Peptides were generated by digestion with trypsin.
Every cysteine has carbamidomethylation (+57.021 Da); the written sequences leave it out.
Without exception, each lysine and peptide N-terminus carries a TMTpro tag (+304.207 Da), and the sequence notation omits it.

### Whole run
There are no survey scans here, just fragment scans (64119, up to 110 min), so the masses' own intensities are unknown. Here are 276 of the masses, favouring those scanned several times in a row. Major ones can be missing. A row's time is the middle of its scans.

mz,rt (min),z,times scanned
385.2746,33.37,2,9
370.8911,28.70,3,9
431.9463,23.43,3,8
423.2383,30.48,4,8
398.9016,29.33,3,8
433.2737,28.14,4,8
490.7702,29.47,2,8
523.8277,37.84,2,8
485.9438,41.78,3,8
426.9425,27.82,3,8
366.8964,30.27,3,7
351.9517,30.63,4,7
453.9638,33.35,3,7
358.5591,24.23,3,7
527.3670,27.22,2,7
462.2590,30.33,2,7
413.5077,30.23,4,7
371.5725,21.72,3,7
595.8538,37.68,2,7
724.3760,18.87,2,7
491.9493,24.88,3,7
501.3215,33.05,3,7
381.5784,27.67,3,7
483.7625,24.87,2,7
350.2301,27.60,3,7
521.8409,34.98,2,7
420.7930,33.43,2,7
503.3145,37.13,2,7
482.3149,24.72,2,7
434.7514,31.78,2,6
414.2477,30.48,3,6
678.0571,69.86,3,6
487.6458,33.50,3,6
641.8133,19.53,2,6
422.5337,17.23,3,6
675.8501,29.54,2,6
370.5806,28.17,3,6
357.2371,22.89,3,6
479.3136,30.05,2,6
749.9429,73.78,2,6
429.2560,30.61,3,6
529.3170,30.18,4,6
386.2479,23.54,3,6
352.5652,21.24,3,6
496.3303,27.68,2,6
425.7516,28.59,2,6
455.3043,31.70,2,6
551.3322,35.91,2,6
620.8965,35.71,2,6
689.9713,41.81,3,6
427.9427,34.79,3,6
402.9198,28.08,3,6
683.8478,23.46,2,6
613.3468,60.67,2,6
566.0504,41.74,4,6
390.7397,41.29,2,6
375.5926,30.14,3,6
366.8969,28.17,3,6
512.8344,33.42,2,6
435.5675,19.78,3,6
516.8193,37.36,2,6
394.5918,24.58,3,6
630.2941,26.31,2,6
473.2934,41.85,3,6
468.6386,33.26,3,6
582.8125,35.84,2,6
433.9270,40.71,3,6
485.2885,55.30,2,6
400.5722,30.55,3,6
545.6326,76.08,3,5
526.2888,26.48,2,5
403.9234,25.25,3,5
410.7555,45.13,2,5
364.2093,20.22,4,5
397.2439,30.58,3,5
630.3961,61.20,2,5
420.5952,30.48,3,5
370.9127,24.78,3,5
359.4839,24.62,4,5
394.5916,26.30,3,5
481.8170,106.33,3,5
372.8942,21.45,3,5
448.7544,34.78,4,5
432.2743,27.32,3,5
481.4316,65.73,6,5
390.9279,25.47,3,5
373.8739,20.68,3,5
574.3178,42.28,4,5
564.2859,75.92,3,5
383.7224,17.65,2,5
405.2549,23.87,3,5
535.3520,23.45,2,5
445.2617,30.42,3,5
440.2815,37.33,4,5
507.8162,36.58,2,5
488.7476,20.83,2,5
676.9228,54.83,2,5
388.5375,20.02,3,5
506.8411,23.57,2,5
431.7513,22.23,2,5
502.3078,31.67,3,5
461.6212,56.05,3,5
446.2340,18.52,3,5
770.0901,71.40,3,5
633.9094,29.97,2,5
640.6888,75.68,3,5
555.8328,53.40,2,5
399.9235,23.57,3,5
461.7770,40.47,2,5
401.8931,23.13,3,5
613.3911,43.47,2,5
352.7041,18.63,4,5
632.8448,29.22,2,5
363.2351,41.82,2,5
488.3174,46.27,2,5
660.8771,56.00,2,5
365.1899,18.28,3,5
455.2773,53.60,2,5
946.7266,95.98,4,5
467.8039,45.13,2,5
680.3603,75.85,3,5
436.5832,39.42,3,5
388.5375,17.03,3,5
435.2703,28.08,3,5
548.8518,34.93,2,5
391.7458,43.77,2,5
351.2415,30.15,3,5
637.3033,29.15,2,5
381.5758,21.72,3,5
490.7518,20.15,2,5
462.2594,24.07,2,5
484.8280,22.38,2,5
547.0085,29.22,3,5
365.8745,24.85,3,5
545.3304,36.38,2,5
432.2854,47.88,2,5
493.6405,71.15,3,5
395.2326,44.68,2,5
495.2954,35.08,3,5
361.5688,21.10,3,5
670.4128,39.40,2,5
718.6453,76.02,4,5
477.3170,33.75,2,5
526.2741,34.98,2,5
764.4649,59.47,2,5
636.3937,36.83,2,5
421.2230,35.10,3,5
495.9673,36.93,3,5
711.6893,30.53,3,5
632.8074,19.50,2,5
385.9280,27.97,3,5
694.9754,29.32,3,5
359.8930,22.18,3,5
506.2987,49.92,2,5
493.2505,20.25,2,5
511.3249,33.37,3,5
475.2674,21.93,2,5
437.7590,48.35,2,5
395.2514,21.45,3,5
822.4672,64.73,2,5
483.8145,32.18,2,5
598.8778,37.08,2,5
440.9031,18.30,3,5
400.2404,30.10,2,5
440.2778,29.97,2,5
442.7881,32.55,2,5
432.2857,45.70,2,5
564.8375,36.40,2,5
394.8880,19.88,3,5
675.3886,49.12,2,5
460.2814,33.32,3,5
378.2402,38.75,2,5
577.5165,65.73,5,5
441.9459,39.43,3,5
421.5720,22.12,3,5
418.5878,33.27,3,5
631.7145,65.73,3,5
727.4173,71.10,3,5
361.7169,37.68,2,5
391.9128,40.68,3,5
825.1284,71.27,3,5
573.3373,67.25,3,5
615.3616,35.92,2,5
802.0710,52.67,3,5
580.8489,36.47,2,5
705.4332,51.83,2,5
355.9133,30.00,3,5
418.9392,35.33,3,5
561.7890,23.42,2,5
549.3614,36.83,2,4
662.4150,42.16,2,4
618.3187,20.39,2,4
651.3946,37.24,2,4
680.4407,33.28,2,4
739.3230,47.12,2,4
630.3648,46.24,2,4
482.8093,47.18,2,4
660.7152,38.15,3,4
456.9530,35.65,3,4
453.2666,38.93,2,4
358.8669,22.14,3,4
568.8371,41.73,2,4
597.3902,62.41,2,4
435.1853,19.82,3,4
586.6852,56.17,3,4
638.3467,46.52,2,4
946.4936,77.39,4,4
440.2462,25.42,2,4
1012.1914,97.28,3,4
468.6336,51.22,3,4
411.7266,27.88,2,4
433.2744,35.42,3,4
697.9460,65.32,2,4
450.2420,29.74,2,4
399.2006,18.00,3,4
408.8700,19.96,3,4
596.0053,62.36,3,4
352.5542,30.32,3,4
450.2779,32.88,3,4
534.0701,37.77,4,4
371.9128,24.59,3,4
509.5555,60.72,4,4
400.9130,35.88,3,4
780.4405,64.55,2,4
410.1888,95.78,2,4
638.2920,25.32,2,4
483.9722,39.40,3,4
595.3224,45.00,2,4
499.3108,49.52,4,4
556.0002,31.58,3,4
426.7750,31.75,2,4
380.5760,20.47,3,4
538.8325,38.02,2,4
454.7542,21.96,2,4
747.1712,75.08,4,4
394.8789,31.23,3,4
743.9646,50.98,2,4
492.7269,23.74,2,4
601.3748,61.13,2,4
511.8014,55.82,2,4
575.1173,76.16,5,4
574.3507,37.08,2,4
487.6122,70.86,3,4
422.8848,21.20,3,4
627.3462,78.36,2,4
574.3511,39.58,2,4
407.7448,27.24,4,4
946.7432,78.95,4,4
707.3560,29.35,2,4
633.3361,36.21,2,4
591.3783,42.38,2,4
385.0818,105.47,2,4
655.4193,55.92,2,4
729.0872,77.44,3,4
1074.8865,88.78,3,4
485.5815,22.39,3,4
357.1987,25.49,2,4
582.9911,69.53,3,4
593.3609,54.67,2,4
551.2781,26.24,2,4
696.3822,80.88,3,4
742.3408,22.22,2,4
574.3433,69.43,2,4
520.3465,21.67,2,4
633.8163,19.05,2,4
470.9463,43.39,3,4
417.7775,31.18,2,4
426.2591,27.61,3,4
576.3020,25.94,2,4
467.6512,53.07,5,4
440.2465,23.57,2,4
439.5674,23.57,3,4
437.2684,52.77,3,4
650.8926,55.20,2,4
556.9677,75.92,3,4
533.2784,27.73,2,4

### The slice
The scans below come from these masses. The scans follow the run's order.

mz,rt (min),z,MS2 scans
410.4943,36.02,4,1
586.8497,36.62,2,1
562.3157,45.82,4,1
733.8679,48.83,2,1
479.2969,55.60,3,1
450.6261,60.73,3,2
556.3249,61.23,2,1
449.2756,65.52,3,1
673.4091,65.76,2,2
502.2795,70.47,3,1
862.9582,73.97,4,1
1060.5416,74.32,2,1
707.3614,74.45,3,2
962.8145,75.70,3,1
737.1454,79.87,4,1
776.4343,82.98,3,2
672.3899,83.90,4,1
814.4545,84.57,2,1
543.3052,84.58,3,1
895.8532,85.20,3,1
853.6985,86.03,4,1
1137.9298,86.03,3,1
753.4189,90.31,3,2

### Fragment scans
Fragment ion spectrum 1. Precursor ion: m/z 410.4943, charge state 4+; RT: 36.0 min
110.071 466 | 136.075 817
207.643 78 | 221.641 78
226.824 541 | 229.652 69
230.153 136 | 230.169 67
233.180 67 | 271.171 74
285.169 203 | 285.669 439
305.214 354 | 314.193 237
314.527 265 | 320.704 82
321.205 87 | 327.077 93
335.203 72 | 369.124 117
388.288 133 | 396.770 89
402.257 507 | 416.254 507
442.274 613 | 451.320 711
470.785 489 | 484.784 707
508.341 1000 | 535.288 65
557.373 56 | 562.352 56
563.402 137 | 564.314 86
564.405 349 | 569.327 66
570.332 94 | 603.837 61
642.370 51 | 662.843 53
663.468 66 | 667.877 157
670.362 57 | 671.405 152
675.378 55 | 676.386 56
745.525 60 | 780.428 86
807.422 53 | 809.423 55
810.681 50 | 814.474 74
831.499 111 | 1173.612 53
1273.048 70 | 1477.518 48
Peak annotations:
mz,ion
451.32,y(1)
508.34,y(2)
671.41,y(3)
831.50,b(4)
416.25,b(4)^2+
484.78,b(5)^2+
557.37,b(2)-NH3
814.47,b(4)-NH3
110.07,imm. H
136.08,imm. Y
305.21,tag ion
First choice: RLQEHYGK [probable]

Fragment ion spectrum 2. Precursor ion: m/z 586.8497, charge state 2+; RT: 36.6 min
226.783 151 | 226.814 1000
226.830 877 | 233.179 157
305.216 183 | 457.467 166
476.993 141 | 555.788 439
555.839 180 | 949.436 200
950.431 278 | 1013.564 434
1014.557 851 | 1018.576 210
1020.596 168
Peak annotations: none made
First choice: no reliable match

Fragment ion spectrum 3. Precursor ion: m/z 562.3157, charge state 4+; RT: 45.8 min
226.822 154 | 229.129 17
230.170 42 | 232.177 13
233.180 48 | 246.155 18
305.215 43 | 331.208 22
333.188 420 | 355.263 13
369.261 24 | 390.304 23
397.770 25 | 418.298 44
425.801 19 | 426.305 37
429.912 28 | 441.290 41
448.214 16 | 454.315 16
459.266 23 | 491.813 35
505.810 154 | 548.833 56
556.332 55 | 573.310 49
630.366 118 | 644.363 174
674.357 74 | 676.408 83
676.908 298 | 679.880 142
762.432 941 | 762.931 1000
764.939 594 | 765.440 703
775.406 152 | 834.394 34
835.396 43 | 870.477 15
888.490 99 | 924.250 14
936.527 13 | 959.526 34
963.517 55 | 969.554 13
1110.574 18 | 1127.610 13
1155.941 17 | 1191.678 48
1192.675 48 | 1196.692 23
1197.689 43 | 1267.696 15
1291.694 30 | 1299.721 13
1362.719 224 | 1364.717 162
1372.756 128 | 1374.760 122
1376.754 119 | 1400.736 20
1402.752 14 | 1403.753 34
Peak annotations:
mz,ion
331.21,y(3)
459.27,y(4)
573.31,y(5)
674.36,y(6)
775.41,y(7)
888.49,y(8)
959.53,y(9)
369.26,b(1)^2+
397.77,b(2)^2+
441.29,b(3)^2+
505.81,b(4)^2+
644.36,b(6)^2+
679.88,b(7)^2+
870.48,y(8)-H2O
305.22,tag ion
First choice: KGSENYALTTNQGVR [probable]

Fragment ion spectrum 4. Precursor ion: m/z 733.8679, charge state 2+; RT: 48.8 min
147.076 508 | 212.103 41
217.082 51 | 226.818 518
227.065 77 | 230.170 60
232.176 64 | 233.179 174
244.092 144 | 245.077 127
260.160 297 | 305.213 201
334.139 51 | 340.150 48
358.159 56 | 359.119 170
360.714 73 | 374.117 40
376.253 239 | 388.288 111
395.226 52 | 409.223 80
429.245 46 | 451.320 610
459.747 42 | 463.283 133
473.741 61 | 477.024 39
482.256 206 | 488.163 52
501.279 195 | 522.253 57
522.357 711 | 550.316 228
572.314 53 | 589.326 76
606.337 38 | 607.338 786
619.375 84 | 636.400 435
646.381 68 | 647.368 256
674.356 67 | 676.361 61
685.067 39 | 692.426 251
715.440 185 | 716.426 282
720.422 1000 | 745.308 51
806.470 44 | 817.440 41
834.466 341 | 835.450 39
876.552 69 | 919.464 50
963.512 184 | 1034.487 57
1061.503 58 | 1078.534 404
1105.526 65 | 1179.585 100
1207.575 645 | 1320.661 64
Peak annotations:
mz,ion
147.08,y(1)
260.16,y(2)
376.25,b(1)
463.28,b(2)
550.32,b(3)
607.34,b(4)
720.42,b(5)
834.47,b(6)
963.51,b(7)
1078.53,b(8)
1207.58,b(9)
1320.66,b(10)
589.33,b(4)-H2O
817.44,b(6)-NH3
1061.50,b(8)-NH3
692.43,a(5)
806.47,a(6)
1179.59,a(9)
217.08,internal ED-CO
227.07,internal ED-H2O
244.09,internal NE
245.08,internal ED
340.15,internal DEI-H2O
358.16,internal DEI
359.12,internal NED
374.12,internal EDE
488.16,internal NEDE
305.21,tag ion
First choice: ASSGLNEDEIQ [confident]

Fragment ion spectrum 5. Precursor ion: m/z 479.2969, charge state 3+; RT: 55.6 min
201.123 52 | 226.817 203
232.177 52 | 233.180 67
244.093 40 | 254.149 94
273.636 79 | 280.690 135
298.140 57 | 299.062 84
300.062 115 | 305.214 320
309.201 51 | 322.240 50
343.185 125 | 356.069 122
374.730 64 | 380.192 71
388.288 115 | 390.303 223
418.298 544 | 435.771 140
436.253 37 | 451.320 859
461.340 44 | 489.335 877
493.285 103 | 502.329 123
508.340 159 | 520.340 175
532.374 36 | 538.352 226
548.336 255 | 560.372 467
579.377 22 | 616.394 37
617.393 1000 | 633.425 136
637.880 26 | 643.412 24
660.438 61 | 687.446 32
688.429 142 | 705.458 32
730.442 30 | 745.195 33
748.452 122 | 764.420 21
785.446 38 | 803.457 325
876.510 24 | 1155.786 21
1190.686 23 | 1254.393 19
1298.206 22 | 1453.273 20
Peak annotations:
mz,ion
451.32,y(1)
520.34,y(2)
633.43,y(3)
748.45,y(4)
374.73,y(4)^2+
876.51,y(6)
418.30,b(1)
489.34,b(2)
560.37,b(3)
617.39,b(4)
688.43,b(5)
803.46,b(6)
502.33,y(2)-H2O
616.39,y(3)-NH3
730.44,y(4)-H2O
785.45,b(6)-H2O
390.30,a(1)
461.34,a(2)
532.37,a(3)
660.44,a(5)
244.09,internal GAD
298.14,internal DIS(-h2o)
305.21,tag ion
First choice: IAAGADIS(-h2o)K [probable]

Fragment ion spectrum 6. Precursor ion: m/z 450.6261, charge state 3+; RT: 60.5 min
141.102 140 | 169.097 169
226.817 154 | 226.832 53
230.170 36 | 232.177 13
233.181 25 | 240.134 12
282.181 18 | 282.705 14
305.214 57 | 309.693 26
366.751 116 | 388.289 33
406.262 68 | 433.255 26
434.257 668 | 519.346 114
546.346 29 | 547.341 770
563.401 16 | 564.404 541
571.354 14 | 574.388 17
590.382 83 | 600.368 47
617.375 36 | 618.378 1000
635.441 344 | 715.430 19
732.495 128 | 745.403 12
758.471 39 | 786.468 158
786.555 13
Peak annotations:
mz,ion
564.40,y(2)
282.71,y(2)^2+
635.44,y(3)
732.50,y(4)
366.75,y(4)^2+
434.26,b(1)
547.34,b(2)
618.38,b(3)
715.43,b(4)
786.47,b(5)
600.37,b(3)-H2O
406.26,a(1)
519.35,a(2)
590.38,a(3)
758.47,a(5)
141.10,internal AP-CO
169.10,internal AP
240.13,internal APA
282.18,internal IAP
305.21,tag ion
First choice: EIAPALK [confident]

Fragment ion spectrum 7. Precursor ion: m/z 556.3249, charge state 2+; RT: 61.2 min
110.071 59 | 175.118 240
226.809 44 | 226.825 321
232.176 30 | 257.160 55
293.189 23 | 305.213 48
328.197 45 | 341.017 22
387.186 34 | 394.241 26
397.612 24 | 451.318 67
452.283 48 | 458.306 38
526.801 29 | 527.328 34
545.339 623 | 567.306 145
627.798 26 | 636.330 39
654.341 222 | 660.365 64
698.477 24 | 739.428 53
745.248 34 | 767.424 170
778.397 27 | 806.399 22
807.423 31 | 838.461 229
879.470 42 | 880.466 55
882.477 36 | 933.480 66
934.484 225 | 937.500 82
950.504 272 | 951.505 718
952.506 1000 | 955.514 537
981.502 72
Peak annotations:
mz,ion
175.12,y(1)
458.31,y(4)
545.34,y(5)
660.37,y(6)
452.28,b(1)
567.31,b(2)
654.34,b(3)
767.42,b(4)
838.46,b(5)
257.16,y(2)-NH3
328.20,y(3)-NH3
527.33,y(5)-H2O
636.33,b(3)-H2O
739.43,a(4)
387.19,internal DSLA
305.21,tag ion
First choice: FDSLAVR [confident]

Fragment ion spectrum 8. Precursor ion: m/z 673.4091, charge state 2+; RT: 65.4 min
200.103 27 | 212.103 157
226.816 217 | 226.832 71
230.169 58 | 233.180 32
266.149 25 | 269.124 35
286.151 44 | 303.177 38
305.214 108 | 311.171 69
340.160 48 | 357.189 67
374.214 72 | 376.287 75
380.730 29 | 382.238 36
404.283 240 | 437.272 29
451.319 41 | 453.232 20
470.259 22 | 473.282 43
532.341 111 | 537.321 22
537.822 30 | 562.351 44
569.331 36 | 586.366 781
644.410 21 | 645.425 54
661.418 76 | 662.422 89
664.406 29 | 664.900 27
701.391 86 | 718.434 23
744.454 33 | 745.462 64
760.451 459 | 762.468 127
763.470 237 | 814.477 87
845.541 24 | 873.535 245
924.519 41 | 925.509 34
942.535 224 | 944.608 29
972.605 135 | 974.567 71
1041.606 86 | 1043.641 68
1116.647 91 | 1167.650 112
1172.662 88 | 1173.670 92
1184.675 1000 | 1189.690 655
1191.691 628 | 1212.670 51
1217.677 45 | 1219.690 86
Peak annotations:
mz,ion
303.18,y(2)
374.21,y(3)
473.28,y(4)
586.37,y(5)
701.39,y(6)
814.48,y(7)
942.54,y(8)
404.28,b(1)
532.34,b(2)
645.43,b(3)
760.45,b(4)
873.54,b(5)
972.61,b(6)
1043.64,b(7)
286.15,y(2)-NH3
357.19,y(3)-NH3
924.52,y(8)-H2O
925.51,y(8)-NH3
376.29,a(1)
845.54,a(5)
944.61,a(6)
664.41,prec-H2O^2+
664.90,prec-NH3^2+
470.26,internal QLDL
305.21,tag ion
First choice: VQLDLVAQR [confident]

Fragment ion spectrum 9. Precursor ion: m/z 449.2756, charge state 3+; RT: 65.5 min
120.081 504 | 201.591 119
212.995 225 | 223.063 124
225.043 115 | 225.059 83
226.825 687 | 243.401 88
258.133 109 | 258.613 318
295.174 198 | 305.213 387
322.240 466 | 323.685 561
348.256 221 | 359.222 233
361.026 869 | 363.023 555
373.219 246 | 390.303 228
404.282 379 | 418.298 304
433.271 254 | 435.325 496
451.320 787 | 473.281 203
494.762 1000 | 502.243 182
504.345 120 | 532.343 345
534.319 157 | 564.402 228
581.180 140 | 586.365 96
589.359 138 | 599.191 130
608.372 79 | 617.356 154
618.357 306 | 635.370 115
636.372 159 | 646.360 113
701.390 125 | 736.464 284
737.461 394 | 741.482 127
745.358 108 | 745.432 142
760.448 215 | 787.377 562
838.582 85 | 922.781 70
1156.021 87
Same neutral mass as scan 8, in a different charge state and at about the same time. The peaks in common include scan 8's b(1), b(2), b(4), y(4), y(5) and y(6).
Peak annotations:
mz,ion
473.28,y(4)
586.37,y(5)
701.39,y(6)
404.28,b(1)
532.34,b(2)
760.45,b(4)
504.35,a(2)
305.21,tag ion
First choice: VQLDLVAQR [probable]

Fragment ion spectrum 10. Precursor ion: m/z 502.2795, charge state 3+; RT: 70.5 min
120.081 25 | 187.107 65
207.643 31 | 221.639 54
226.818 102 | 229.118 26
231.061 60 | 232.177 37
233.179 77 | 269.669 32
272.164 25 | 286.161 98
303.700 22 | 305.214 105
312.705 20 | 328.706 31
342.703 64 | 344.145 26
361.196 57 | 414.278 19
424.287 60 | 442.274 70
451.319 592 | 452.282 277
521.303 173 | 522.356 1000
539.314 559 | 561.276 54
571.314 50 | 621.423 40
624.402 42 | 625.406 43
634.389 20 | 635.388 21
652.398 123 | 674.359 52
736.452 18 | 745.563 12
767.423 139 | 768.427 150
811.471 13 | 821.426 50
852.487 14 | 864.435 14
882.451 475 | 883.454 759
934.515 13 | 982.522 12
Peak annotations:
mz,ion
361.20,y(2)
561.28,y(4)
674.36,y(5)
821.43,y(6)
934.52,y(7)
442.27,b(1)
221.64,b(1)^2+
571.31,b(2)
286.16,b(2)^2+
342.70,b(3)^2+
414.28,a(1)
120.08,imm. F
305.21,tag ion
First choice: HELFIAEWR [probable]

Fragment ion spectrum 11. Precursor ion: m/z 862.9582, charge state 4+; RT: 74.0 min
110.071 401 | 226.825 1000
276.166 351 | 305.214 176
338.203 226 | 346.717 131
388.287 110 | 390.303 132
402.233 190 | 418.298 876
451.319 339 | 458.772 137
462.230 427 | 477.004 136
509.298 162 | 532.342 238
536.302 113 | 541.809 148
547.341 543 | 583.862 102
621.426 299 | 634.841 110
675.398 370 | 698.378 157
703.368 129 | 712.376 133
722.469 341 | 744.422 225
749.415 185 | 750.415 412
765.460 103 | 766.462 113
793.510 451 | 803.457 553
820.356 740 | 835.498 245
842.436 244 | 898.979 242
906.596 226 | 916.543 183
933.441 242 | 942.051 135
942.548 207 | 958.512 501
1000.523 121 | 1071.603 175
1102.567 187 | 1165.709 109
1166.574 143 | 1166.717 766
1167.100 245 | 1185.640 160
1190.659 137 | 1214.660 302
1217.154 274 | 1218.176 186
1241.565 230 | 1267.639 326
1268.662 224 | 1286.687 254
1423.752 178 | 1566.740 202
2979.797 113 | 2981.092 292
Peak annotations:
mz,ion
276.17,y(2)
462.23,y(4)
820.36,y(7)
933.44,y(8)
1241.57,y(11)
1566.74,y(14)
418.30,b(1)
547.34,b(2)
675.40,b(3)
803.46,b(4)
916.54,b(5)
942.05,b(12)^2+
1286.69,b(10)-NH3
390.30,a(1)
110.07,imm. H
305.21,tag ion
942.55,b(12)^2+ iso1
First choice: IEQQLTTGAGFKPIDGNHIGWDGETR [probable]
Probably co-isolated: LNPDVDINTHPYIATGLK, 3+, precursor 863.82. Ions: y(1) 451.32, b(2) 532.34, y(3) 621.43, y(4) 722.47, b(4) 744.42, y(5) 793.51, y(6) 906.60, b(6) 958.51, b(7) 1071.60, b(8) 1185.64, b(10) 1423.75

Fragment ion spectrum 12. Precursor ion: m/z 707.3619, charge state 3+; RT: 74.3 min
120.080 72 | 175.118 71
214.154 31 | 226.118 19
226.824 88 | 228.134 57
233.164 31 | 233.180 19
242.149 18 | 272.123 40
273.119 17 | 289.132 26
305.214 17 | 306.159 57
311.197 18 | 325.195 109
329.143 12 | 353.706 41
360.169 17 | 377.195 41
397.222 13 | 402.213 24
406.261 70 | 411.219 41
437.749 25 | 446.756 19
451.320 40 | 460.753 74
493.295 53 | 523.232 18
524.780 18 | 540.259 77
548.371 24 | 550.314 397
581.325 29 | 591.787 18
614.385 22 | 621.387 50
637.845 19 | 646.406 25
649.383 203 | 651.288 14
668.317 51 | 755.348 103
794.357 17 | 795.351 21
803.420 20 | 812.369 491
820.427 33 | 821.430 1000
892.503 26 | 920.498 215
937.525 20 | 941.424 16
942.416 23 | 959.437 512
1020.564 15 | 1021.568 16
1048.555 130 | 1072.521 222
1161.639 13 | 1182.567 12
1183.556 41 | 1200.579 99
Peak annotations:
mz,ion
175.12,y(1)
306.16,y(2)
377.20,y(3)
540.26,y(4)
668.32,y(5)
755.35,y(6)
812.37,y(7)
959.44,y(8)
1072.52,y(9)
1200.58,y(10)
406.26,b(1)
493.30,b(2)
550.31,b(3)
649.38,b(4)
821.43,b(6)
920.50,b(7)
1048.56,b(8)
1161.64,b(9)
289.13,y(2)-NH3
360.17,y(3)-NH3
523.23,y(4)-NH3
651.29,y(5)-NH3
794.36,y(7)-H2O
941.42,y(8)-H2O
942.42,y(8)-NH3
1182.57,y(10)-H2O
1183.56,y(10)-NH3
591.79,y(10)-H2O^2+
803.42,b(6)-H2O
621.39,a(4)
892.50,a(7)
1020.56,a(8)
214.15,internal QL-CO
228.13,internal VQ
242.15,internal QL
272.12,internal VGD
273.12,internal GSQ
329.14,internal GVGD
120.08,imm. F
305.21,tag ion
1021.57,a(8) iso1
First choice: TSGVGDVQLFGSQYAMR [confident]

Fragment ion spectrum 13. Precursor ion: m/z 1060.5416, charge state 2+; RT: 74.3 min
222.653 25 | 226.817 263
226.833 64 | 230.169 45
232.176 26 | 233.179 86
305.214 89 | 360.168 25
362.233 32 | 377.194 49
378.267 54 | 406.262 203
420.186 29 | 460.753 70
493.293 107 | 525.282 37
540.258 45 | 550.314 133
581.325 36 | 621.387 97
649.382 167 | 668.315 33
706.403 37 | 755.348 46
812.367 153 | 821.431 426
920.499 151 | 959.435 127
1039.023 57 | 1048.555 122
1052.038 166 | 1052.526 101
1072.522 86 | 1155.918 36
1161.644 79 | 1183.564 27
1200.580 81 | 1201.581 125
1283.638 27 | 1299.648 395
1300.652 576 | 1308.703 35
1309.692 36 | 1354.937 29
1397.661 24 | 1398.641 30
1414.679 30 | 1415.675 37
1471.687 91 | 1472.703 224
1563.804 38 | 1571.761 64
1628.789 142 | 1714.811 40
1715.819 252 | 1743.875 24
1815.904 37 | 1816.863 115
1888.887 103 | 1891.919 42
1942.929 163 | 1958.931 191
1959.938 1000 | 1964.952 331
The same neutral mass as scan 12, in a different charge state and at about the same time. Shared peaks include that scan's y(3), y(4), y(5), y(6), y(7), y(8), y(9) and y(10).
Peak annotations:
mz,ion
377.19,y(3)
540.26,y(4)
668.32,y(5)
755.35,y(6)
812.37,y(7)
959.44,y(8)
1072.52,y(9)
1200.58,y(10)
1299.65,y(11)
1414.68,y(12)
1471.69,y(13)
1714.81,y(16)
406.26,b(1)
493.29,b(2)
550.31,b(3)
649.38,b(4)
706.40,b(5)
821.43,b(6)
920.50,b(7)
1048.56,b(8)
1161.64,b(9)
1308.70,b(10)
1743.88,b(14)
360.17,y(3)-NH3
1183.56,y(10)-NH3
1563.80,b(13)-NH3
378.27,a(1)
621.39,a(4)
420.19,internal FGSQ
305.21,tag ion
1300.65,y(11) iso1
1415.68,y(12) iso1
First choice: TSGVGDVQLFGSQYAMR [confident]

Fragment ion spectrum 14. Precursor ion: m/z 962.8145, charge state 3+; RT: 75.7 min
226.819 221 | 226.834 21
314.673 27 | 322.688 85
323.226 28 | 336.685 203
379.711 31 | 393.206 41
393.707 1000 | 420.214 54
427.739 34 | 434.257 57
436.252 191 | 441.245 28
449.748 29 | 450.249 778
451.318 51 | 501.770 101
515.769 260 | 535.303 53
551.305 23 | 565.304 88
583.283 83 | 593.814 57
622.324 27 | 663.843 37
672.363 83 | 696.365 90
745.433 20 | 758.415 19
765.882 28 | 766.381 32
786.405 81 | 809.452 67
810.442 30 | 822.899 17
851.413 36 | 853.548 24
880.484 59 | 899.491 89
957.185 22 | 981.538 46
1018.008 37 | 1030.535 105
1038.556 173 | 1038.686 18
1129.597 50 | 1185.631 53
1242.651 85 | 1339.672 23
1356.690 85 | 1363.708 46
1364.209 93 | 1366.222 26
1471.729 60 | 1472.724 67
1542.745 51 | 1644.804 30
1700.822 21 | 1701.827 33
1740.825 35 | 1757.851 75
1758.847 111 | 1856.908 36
Peak annotations:
mz,ion
420.21,y(4)
583.28,y(5)
696.37,y(6)
809.45,y(7)
880.48,y(8)
981.54,y(9)
1038.56,y(10)
1185.63,y(11)
1242.65,y(12)
1356.69,y(13)
1471.73,y(14)
1542.75,y(15)
1700.82,y(17)
1757.85,y(18)
1856.91,y(19)
434.26,b(1)
535.30,b(2)
672.36,b(3)
336.69,b(3)^2+
786.41,b(4)
393.71,b(4)^2+
899.49,b(5)
450.25,b(5)^2+
1030.54,b(6)
515.77,b(6)^2+
1129.60,b(7)
565.30,b(7)^2+
593.81,b(8)^2+
622.32,b(9)^2+
765.88,b(12)^2+
1644.80,b(13)
822.90,b(13)^2+
1701.83,b(14)
851.41,b(14)^2+
1339.67,y(13)-NH3
1740.83,y(18)-NH3
441.25,b(5)-H2O^2+
663.84,b(10)-H2O^2+
758.42,a(4)
766.38,b(12)^2+ iso1
1472.72,y(14) iso1
1758.85,y(18) iso1
First choice: ETHNLMVGGTADNGFGTALLYSGTR [confident]

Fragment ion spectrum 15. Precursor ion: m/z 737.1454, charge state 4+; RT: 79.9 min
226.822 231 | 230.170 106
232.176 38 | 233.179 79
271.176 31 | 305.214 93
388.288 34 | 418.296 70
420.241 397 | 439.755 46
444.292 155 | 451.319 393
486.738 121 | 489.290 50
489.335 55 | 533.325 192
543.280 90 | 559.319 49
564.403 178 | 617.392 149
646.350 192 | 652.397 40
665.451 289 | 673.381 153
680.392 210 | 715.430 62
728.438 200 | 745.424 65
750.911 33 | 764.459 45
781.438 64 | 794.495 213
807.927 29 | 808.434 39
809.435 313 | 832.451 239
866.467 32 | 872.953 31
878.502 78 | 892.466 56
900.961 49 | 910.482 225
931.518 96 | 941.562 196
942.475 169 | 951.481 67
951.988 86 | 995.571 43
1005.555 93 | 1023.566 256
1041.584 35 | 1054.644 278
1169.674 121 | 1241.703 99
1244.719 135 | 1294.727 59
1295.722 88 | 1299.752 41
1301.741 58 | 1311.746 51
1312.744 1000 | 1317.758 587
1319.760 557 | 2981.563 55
Peak annotations:
mz,ion
444.29,y(4)
559.32,y(5)
646.35,y(6)
745.42,y(7)
832.45,y(8)
931.52,y(9)
418.30,b(1)
489.34,b(2)
617.39,b(3)
764.46,b(4)
878.50,b(5)
750.91,b(11)^2+
807.93,b(12)^2+
900.96,b(14)^2+
951.48,b(15)^2+
271.18,y(2)-NH3
942.48,b(15)-H2O^2+
305.21,tag ion
808.43,b(12)^2+ iso1
951.99,b(15)^2+ iso1
First choice: IAQFNVVSEAHNEGTIVSVSDGVIR [confident]
Probably co-isolated: DLFETLK, 2+, precursor 737.44. Ions: y(1) 451.32, b(2) 533.33, y(2) 564.40, y(3) 665.45, b(3) 680.39, y(4) 794.50, b(4) 809.44, b(5) 910.48, y(5) 941.56, b(6) 1023.57, y(6) 1054.64

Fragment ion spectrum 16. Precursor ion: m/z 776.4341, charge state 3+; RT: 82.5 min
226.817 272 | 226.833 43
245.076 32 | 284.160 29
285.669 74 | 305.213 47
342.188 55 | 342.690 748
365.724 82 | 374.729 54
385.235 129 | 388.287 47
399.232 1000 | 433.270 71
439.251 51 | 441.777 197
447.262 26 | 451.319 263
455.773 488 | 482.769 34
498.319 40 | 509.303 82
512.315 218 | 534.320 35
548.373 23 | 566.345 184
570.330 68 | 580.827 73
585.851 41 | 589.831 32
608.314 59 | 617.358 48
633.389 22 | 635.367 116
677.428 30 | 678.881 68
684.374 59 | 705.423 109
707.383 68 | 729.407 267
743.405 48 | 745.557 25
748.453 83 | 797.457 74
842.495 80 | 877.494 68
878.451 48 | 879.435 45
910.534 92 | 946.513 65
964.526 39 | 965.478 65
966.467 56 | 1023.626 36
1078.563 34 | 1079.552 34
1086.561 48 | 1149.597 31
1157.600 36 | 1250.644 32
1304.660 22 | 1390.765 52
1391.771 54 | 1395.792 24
Peak annotations:
mz,ion
451.32,y(1)
566.35,y(2)
729.41,y(3)
842.50,y(4)
1086.56,y(6)
1157.60,y(7)
1304.66,y(8)
433.27,b(1)
570.33,b(2)
285.67,b(2)^2+
684.37,b(3)
342.69,b(3)^2+
797.46,b(4)
399.23,b(4)^2+
910.53,b(5)
455.77,b(5)^2+
1023.63,b(6)
512.32,b(6)^2+
585.85,b(7)^2+
678.88,b(9)^2+
743.41,b(10)^2+
447.26,b(5)-NH3^2+
245.08,internal DE
305.21,tag ion
First choice: QHNLIIFADEIYDK [confident]

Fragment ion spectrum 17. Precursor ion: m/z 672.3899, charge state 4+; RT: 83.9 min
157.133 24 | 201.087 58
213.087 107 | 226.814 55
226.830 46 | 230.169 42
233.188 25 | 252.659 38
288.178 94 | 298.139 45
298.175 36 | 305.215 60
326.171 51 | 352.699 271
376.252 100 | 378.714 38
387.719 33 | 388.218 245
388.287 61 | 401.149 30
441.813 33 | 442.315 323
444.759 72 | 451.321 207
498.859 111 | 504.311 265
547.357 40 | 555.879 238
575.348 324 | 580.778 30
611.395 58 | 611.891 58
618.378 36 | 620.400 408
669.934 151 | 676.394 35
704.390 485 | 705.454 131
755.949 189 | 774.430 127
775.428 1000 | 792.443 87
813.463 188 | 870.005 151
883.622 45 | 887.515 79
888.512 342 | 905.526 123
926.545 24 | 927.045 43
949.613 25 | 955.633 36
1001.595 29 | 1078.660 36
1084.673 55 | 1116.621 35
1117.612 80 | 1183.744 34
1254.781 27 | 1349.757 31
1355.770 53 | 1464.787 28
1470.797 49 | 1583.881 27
Peak annotations:
mz,ion
451.32,y(1)
883.62,y(2)
442.32,y(2)^2+
498.86,y(3)^2+
555.88,y(4)^2+
620.40,y(5)^2+
669.93,y(6)^2+
705.45,y(7)^2+
376.25,b(1)
504.31,b(2)
575.35,b(3)
704.39,b(4)
775.43,b(5)
888.51,b(6)
1001.60,b(7)
1116.62,b(8)
611.40,y(5)-H2O^2+
611.89,y(5)-NH3^2+
547.36,a(3)
676.39,a(4)
201.09,internal AE
305.22,tag ion
First choice: AQAEAILDCAVENIKK as its M+1 isotope [confident]

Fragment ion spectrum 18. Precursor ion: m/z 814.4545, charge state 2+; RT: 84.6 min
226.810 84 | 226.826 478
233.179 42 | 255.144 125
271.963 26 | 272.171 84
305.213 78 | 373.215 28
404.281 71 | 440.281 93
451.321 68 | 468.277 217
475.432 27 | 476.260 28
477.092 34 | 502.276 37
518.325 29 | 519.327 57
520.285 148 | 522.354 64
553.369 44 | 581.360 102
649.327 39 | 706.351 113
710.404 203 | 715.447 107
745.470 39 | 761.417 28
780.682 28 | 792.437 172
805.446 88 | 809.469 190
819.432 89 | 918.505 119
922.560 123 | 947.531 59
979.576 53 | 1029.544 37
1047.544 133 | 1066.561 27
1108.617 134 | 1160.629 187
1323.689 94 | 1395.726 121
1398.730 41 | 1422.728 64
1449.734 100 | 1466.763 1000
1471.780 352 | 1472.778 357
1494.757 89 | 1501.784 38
Peak annotations:
mz,ion
272.17,y(2)
373.22,y(3)
520.29,y(4)
649.33,y(5)
706.35,y(6)
819.43,y(7)
918.51,y(8)
1047.54,y(9)
1160.63,y(10)
468.28,b(1)
581.36,b(2)
710.40,b(3)
809.47,b(4)
922.56,b(5)
979.58,b(6)
1108.62,b(7)
255.14,y(2)-NH3
502.28,y(4)-H2O
1029.54,y(9)-H2O
440.28,a(1)
553.37,a(2)
805.45,prec-H2O^2+
305.21,tag ion
First choice: YIEVIGEFTPR [confident]

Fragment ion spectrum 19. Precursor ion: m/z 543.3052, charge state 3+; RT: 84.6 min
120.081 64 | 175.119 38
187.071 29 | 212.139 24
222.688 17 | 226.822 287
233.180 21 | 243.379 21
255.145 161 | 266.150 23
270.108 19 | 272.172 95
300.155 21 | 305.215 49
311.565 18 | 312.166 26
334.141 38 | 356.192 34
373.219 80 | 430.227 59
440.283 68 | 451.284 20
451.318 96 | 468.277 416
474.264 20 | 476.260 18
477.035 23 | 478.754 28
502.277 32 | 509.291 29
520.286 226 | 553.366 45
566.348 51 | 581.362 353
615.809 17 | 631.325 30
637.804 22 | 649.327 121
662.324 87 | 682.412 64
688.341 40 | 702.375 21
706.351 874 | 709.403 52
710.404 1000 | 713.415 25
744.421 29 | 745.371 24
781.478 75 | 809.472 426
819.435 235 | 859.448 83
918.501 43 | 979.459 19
The same neutral mass as scan 18, at another charge and at about the same time. The peaks in common include that scan's b(4), y(2), y(3), y(4), y(5), y(6), y(7) and y(8).
Peak annotations:
mz,ion
175.12,y(1)
272.17,y(2)
373.22,y(3)
520.29,y(4)
649.33,y(5)
706.35,y(6)
819.44,y(7)
918.50,y(8)
468.28,b(1)
581.36,b(2)
710.40,b(3)
809.47,b(4)
255.15,y(2)-NH3
356.19,y(3)-NH3
502.28,y(4)-H2O
631.33,y(5)-H2O
688.34,y(6)-H2O
440.28,a(1)
553.37,a(2)
682.41,a(3)
781.48,a(4)
187.07,internal GE
300.16,internal IGE
334.14,internal GEF
120.08,imm. F
305.22,tag ion
First choice: YIEVIGEFTPR [confident]

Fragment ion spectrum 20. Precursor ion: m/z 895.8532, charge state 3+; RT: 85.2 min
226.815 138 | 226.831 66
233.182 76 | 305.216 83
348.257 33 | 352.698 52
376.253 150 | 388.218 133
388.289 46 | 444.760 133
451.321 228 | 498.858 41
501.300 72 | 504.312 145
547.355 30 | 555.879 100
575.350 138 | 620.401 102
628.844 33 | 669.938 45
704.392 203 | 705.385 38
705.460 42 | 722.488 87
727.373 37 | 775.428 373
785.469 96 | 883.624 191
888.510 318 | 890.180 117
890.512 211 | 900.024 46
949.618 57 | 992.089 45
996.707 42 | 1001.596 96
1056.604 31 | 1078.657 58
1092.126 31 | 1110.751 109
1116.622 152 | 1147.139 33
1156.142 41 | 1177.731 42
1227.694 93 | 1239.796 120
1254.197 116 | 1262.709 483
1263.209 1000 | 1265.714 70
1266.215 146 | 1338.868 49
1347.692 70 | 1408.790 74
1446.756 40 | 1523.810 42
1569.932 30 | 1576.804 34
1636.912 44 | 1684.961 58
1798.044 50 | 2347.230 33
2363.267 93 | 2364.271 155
Peak annotations:
mz,ion
451.32,y(1)
883.62,y(2)
996.71,y(3)
498.86,y(3)^2+
1110.75,y(4)
555.88,y(4)^2+
1239.80,y(5)
620.40,y(5)^2+
1338.87,y(6)
669.94,y(6)^2+
705.46,y(7)^2+
1569.93,y(8)
785.47,y(8)^2+
1684.96,y(9)
1798.04,y(10)
376.25,b(1)
504.31,b(2)
575.35,b(3)
704.39,b(4)
775.43,b(5)
888.51,b(6)
1001.60,b(7)
1116.62,b(8)
1347.69,b(10)
1446.76,b(11)
890.51,y(10)-H2O^2+
1147.14,y(15)-NH3^2+
348.26,a(1)
547.36,a(3)
890.18,prec-NH3^3+
305.22,tag ion
First choice: AQAEAILDCAVENIKK [confident]

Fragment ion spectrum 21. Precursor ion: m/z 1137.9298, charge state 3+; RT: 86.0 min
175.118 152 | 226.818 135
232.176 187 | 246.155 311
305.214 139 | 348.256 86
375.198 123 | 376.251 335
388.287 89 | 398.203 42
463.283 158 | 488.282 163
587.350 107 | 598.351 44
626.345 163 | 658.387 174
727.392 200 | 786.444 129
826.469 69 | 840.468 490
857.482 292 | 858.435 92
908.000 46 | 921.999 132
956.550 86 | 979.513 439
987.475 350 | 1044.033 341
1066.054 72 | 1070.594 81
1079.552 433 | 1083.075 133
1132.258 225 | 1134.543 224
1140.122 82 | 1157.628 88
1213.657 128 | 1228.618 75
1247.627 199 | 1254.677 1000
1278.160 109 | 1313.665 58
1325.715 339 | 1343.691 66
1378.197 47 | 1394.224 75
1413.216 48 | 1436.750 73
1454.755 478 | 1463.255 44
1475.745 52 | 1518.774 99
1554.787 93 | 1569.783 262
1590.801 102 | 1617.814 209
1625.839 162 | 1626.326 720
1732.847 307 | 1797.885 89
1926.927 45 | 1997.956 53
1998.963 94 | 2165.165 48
Peak annotations:
mz,ion
175.12,y(1)
246.16,y(2)
375.20,y(3)
488.28,y(4)
587.35,y(5)
658.39,y(6)
786.44,y(7)
857.48,y(8)
956.55,y(9)
1070.59,y(10)
1157.63,y(11)
1254.68,y(12)
1325.72,y(13)
1454.76,y(14)
1569.78,y(15)
1732.85,y(16)
2165.17,y(17)
1083.08,y(17)^2+
1518.77,y(24)^2+
376.25,b(1)
463.28,b(2)
626.35,b(3)
727.39,b(4)
858.44,b(5)
987.48,b(6)
1134.54,b(7)
1247.63,b(8)
840.47,b(9)^2+
922.00,b(10)^2+
979.51,b(11)^2+
1044.03,b(12)^2+
1079.55,b(13)^2+
1228.62,b(16)^2+
1278.16,b(17)^2+
1313.67,b(18)^2+
1413.22,b(20)^2+
1436.75,y(14)-H2O
348.26,a(1)
598.35,a(3)
1132.26,prec-NH3^3+
398.20,internal PSNV
305.21,tag ion
First choice: ASYTMEFLKYDEAPSNVAQAVIEAR [confident]

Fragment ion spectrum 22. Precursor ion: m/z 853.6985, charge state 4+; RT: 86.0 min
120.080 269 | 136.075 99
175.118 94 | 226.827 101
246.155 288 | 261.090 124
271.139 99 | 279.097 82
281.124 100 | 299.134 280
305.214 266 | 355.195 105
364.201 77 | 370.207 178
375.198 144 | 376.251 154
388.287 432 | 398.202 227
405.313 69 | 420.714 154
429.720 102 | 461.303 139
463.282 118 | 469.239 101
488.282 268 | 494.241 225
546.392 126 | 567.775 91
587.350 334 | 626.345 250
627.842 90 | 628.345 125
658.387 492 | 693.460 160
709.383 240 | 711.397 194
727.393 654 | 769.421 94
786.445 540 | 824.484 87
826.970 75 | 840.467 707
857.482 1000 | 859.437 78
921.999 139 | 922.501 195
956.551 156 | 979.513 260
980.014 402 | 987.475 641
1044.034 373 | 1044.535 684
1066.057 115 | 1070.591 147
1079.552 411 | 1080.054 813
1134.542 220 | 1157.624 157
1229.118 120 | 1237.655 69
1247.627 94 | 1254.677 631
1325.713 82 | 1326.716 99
Same neutral mass as scan 21, at another charge and at about the same time. Recurring here: scan 21's y(6), y(7), y(8), y(9), y(10), y(11), y(12) and y(13).
Peak annotations:
mz,ion
175.12,y(1)
246.16,y(2)
375.20,y(3)
488.28,y(4)
587.35,y(5)
658.39,y(6)
786.45,y(7)
857.48,y(8)
956.55,y(9)
1070.59,y(10)
1157.62,y(11)
1254.68,y(12)
627.84,y(12)^2+
1325.71,y(13)
376.25,b(1)
463.28,b(2)
626.35,b(3)
727.39,b(4)
987.48,b(6)
1134.54,b(7)
1247.63,b(8)
840.47,b(9)^2+
922.00,b(10)^2+
979.51,b(11)^2+
1044.03,b(12)^2+
1079.55,b(13)^2+
769.42,y(7)-NH3
1237.66,y(12)-NH3
709.38,b(4)-H2O
261.09,internal ME
271.14,internal AQA
279.10,internal YD
281.12,internal PSN-H2O
299.13,internal PSN
370.21,internal VAQA
398.20,internal PSNV
469.24,internal PSNVA
546.39,internal LK
693.46,internal FLK
711.40,internal KYD
824.48,internal LKYD
120.08,imm. F
136.08,imm. Y
305.21,tag ion
628.35,y(12)^2+ iso1
922.50,b(10)^2+ iso1
980.01,b(11)^2+ iso1
1044.54,b(12)^2+ iso1
1080.05,b(13)^2+ iso1
1326.72,y(13) iso1
First choice: ASYTMEFLKYDEAPSNVAQAVIEAR [confident]

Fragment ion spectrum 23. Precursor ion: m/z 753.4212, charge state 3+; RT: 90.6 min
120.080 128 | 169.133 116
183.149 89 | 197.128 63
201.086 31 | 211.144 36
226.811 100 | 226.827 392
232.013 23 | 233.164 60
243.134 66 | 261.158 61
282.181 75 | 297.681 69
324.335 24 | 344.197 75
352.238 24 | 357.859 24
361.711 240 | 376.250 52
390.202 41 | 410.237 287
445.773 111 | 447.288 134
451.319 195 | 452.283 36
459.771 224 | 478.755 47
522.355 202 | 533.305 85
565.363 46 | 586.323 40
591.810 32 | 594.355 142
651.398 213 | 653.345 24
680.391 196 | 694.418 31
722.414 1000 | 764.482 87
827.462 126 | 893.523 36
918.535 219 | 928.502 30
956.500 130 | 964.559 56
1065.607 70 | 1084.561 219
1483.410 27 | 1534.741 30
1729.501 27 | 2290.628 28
Peak annotations:
mz,ion
451.32,y(1)
522.36,y(2)
651.40,y(3)
764.48,y(4)
893.52,y(5)
964.56,y(6)
452.28,b(1)
565.36,b(2)
680.39,b(3)
827.46,b(4)
956.50,b(5)
1084.56,b(6)
928.50,a(5)
282.18,internal PIA
410.24,internal QPIA
653.35,internal PIAELE
120.08,imm. F
First choice: FLDFEQPIAELEAK [confident]

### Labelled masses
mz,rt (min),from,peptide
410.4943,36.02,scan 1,RLQEHYGK
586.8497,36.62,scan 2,unknown
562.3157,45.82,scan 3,KGSENYALTTNQGVR
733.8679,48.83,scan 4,ASSGLNEDEIQ
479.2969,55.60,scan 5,IAAGADIS(-h2o)K
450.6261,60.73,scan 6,EIAPALK
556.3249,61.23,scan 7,FDSLAVR
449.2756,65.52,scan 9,VQLDLVAQR
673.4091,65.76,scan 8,VQLDLVAQR
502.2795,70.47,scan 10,HELFIAEWR
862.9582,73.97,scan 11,IEQQLTTGAGFKPIDGNHIGWDGETR
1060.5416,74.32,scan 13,TSGVGDVQLFGSQYAMR
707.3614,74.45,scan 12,TSGVGDVQLFGSQYAMR
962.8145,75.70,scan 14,ETHNLMVGGTADNGFGTALLYSGTR
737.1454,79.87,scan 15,IAQFNVVSEAHNEGTIVSVSDGVIR
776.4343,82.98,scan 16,QHNLIIFADEIYDK
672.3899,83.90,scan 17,AQAEAILDCAVENIKK as its M+1 isotope
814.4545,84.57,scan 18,YIEVIGEFTPR
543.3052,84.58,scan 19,YIEVIGEFTPR
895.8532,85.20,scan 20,AQAEAILDCAVENIKK
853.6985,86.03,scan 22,ASYTMEFLKYDEAPSNVAQAVIEAR
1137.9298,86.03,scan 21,ASYTMEFLKYDEAPSNVAQAVIEAR
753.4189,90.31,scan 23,FLDFEQPIAELEAK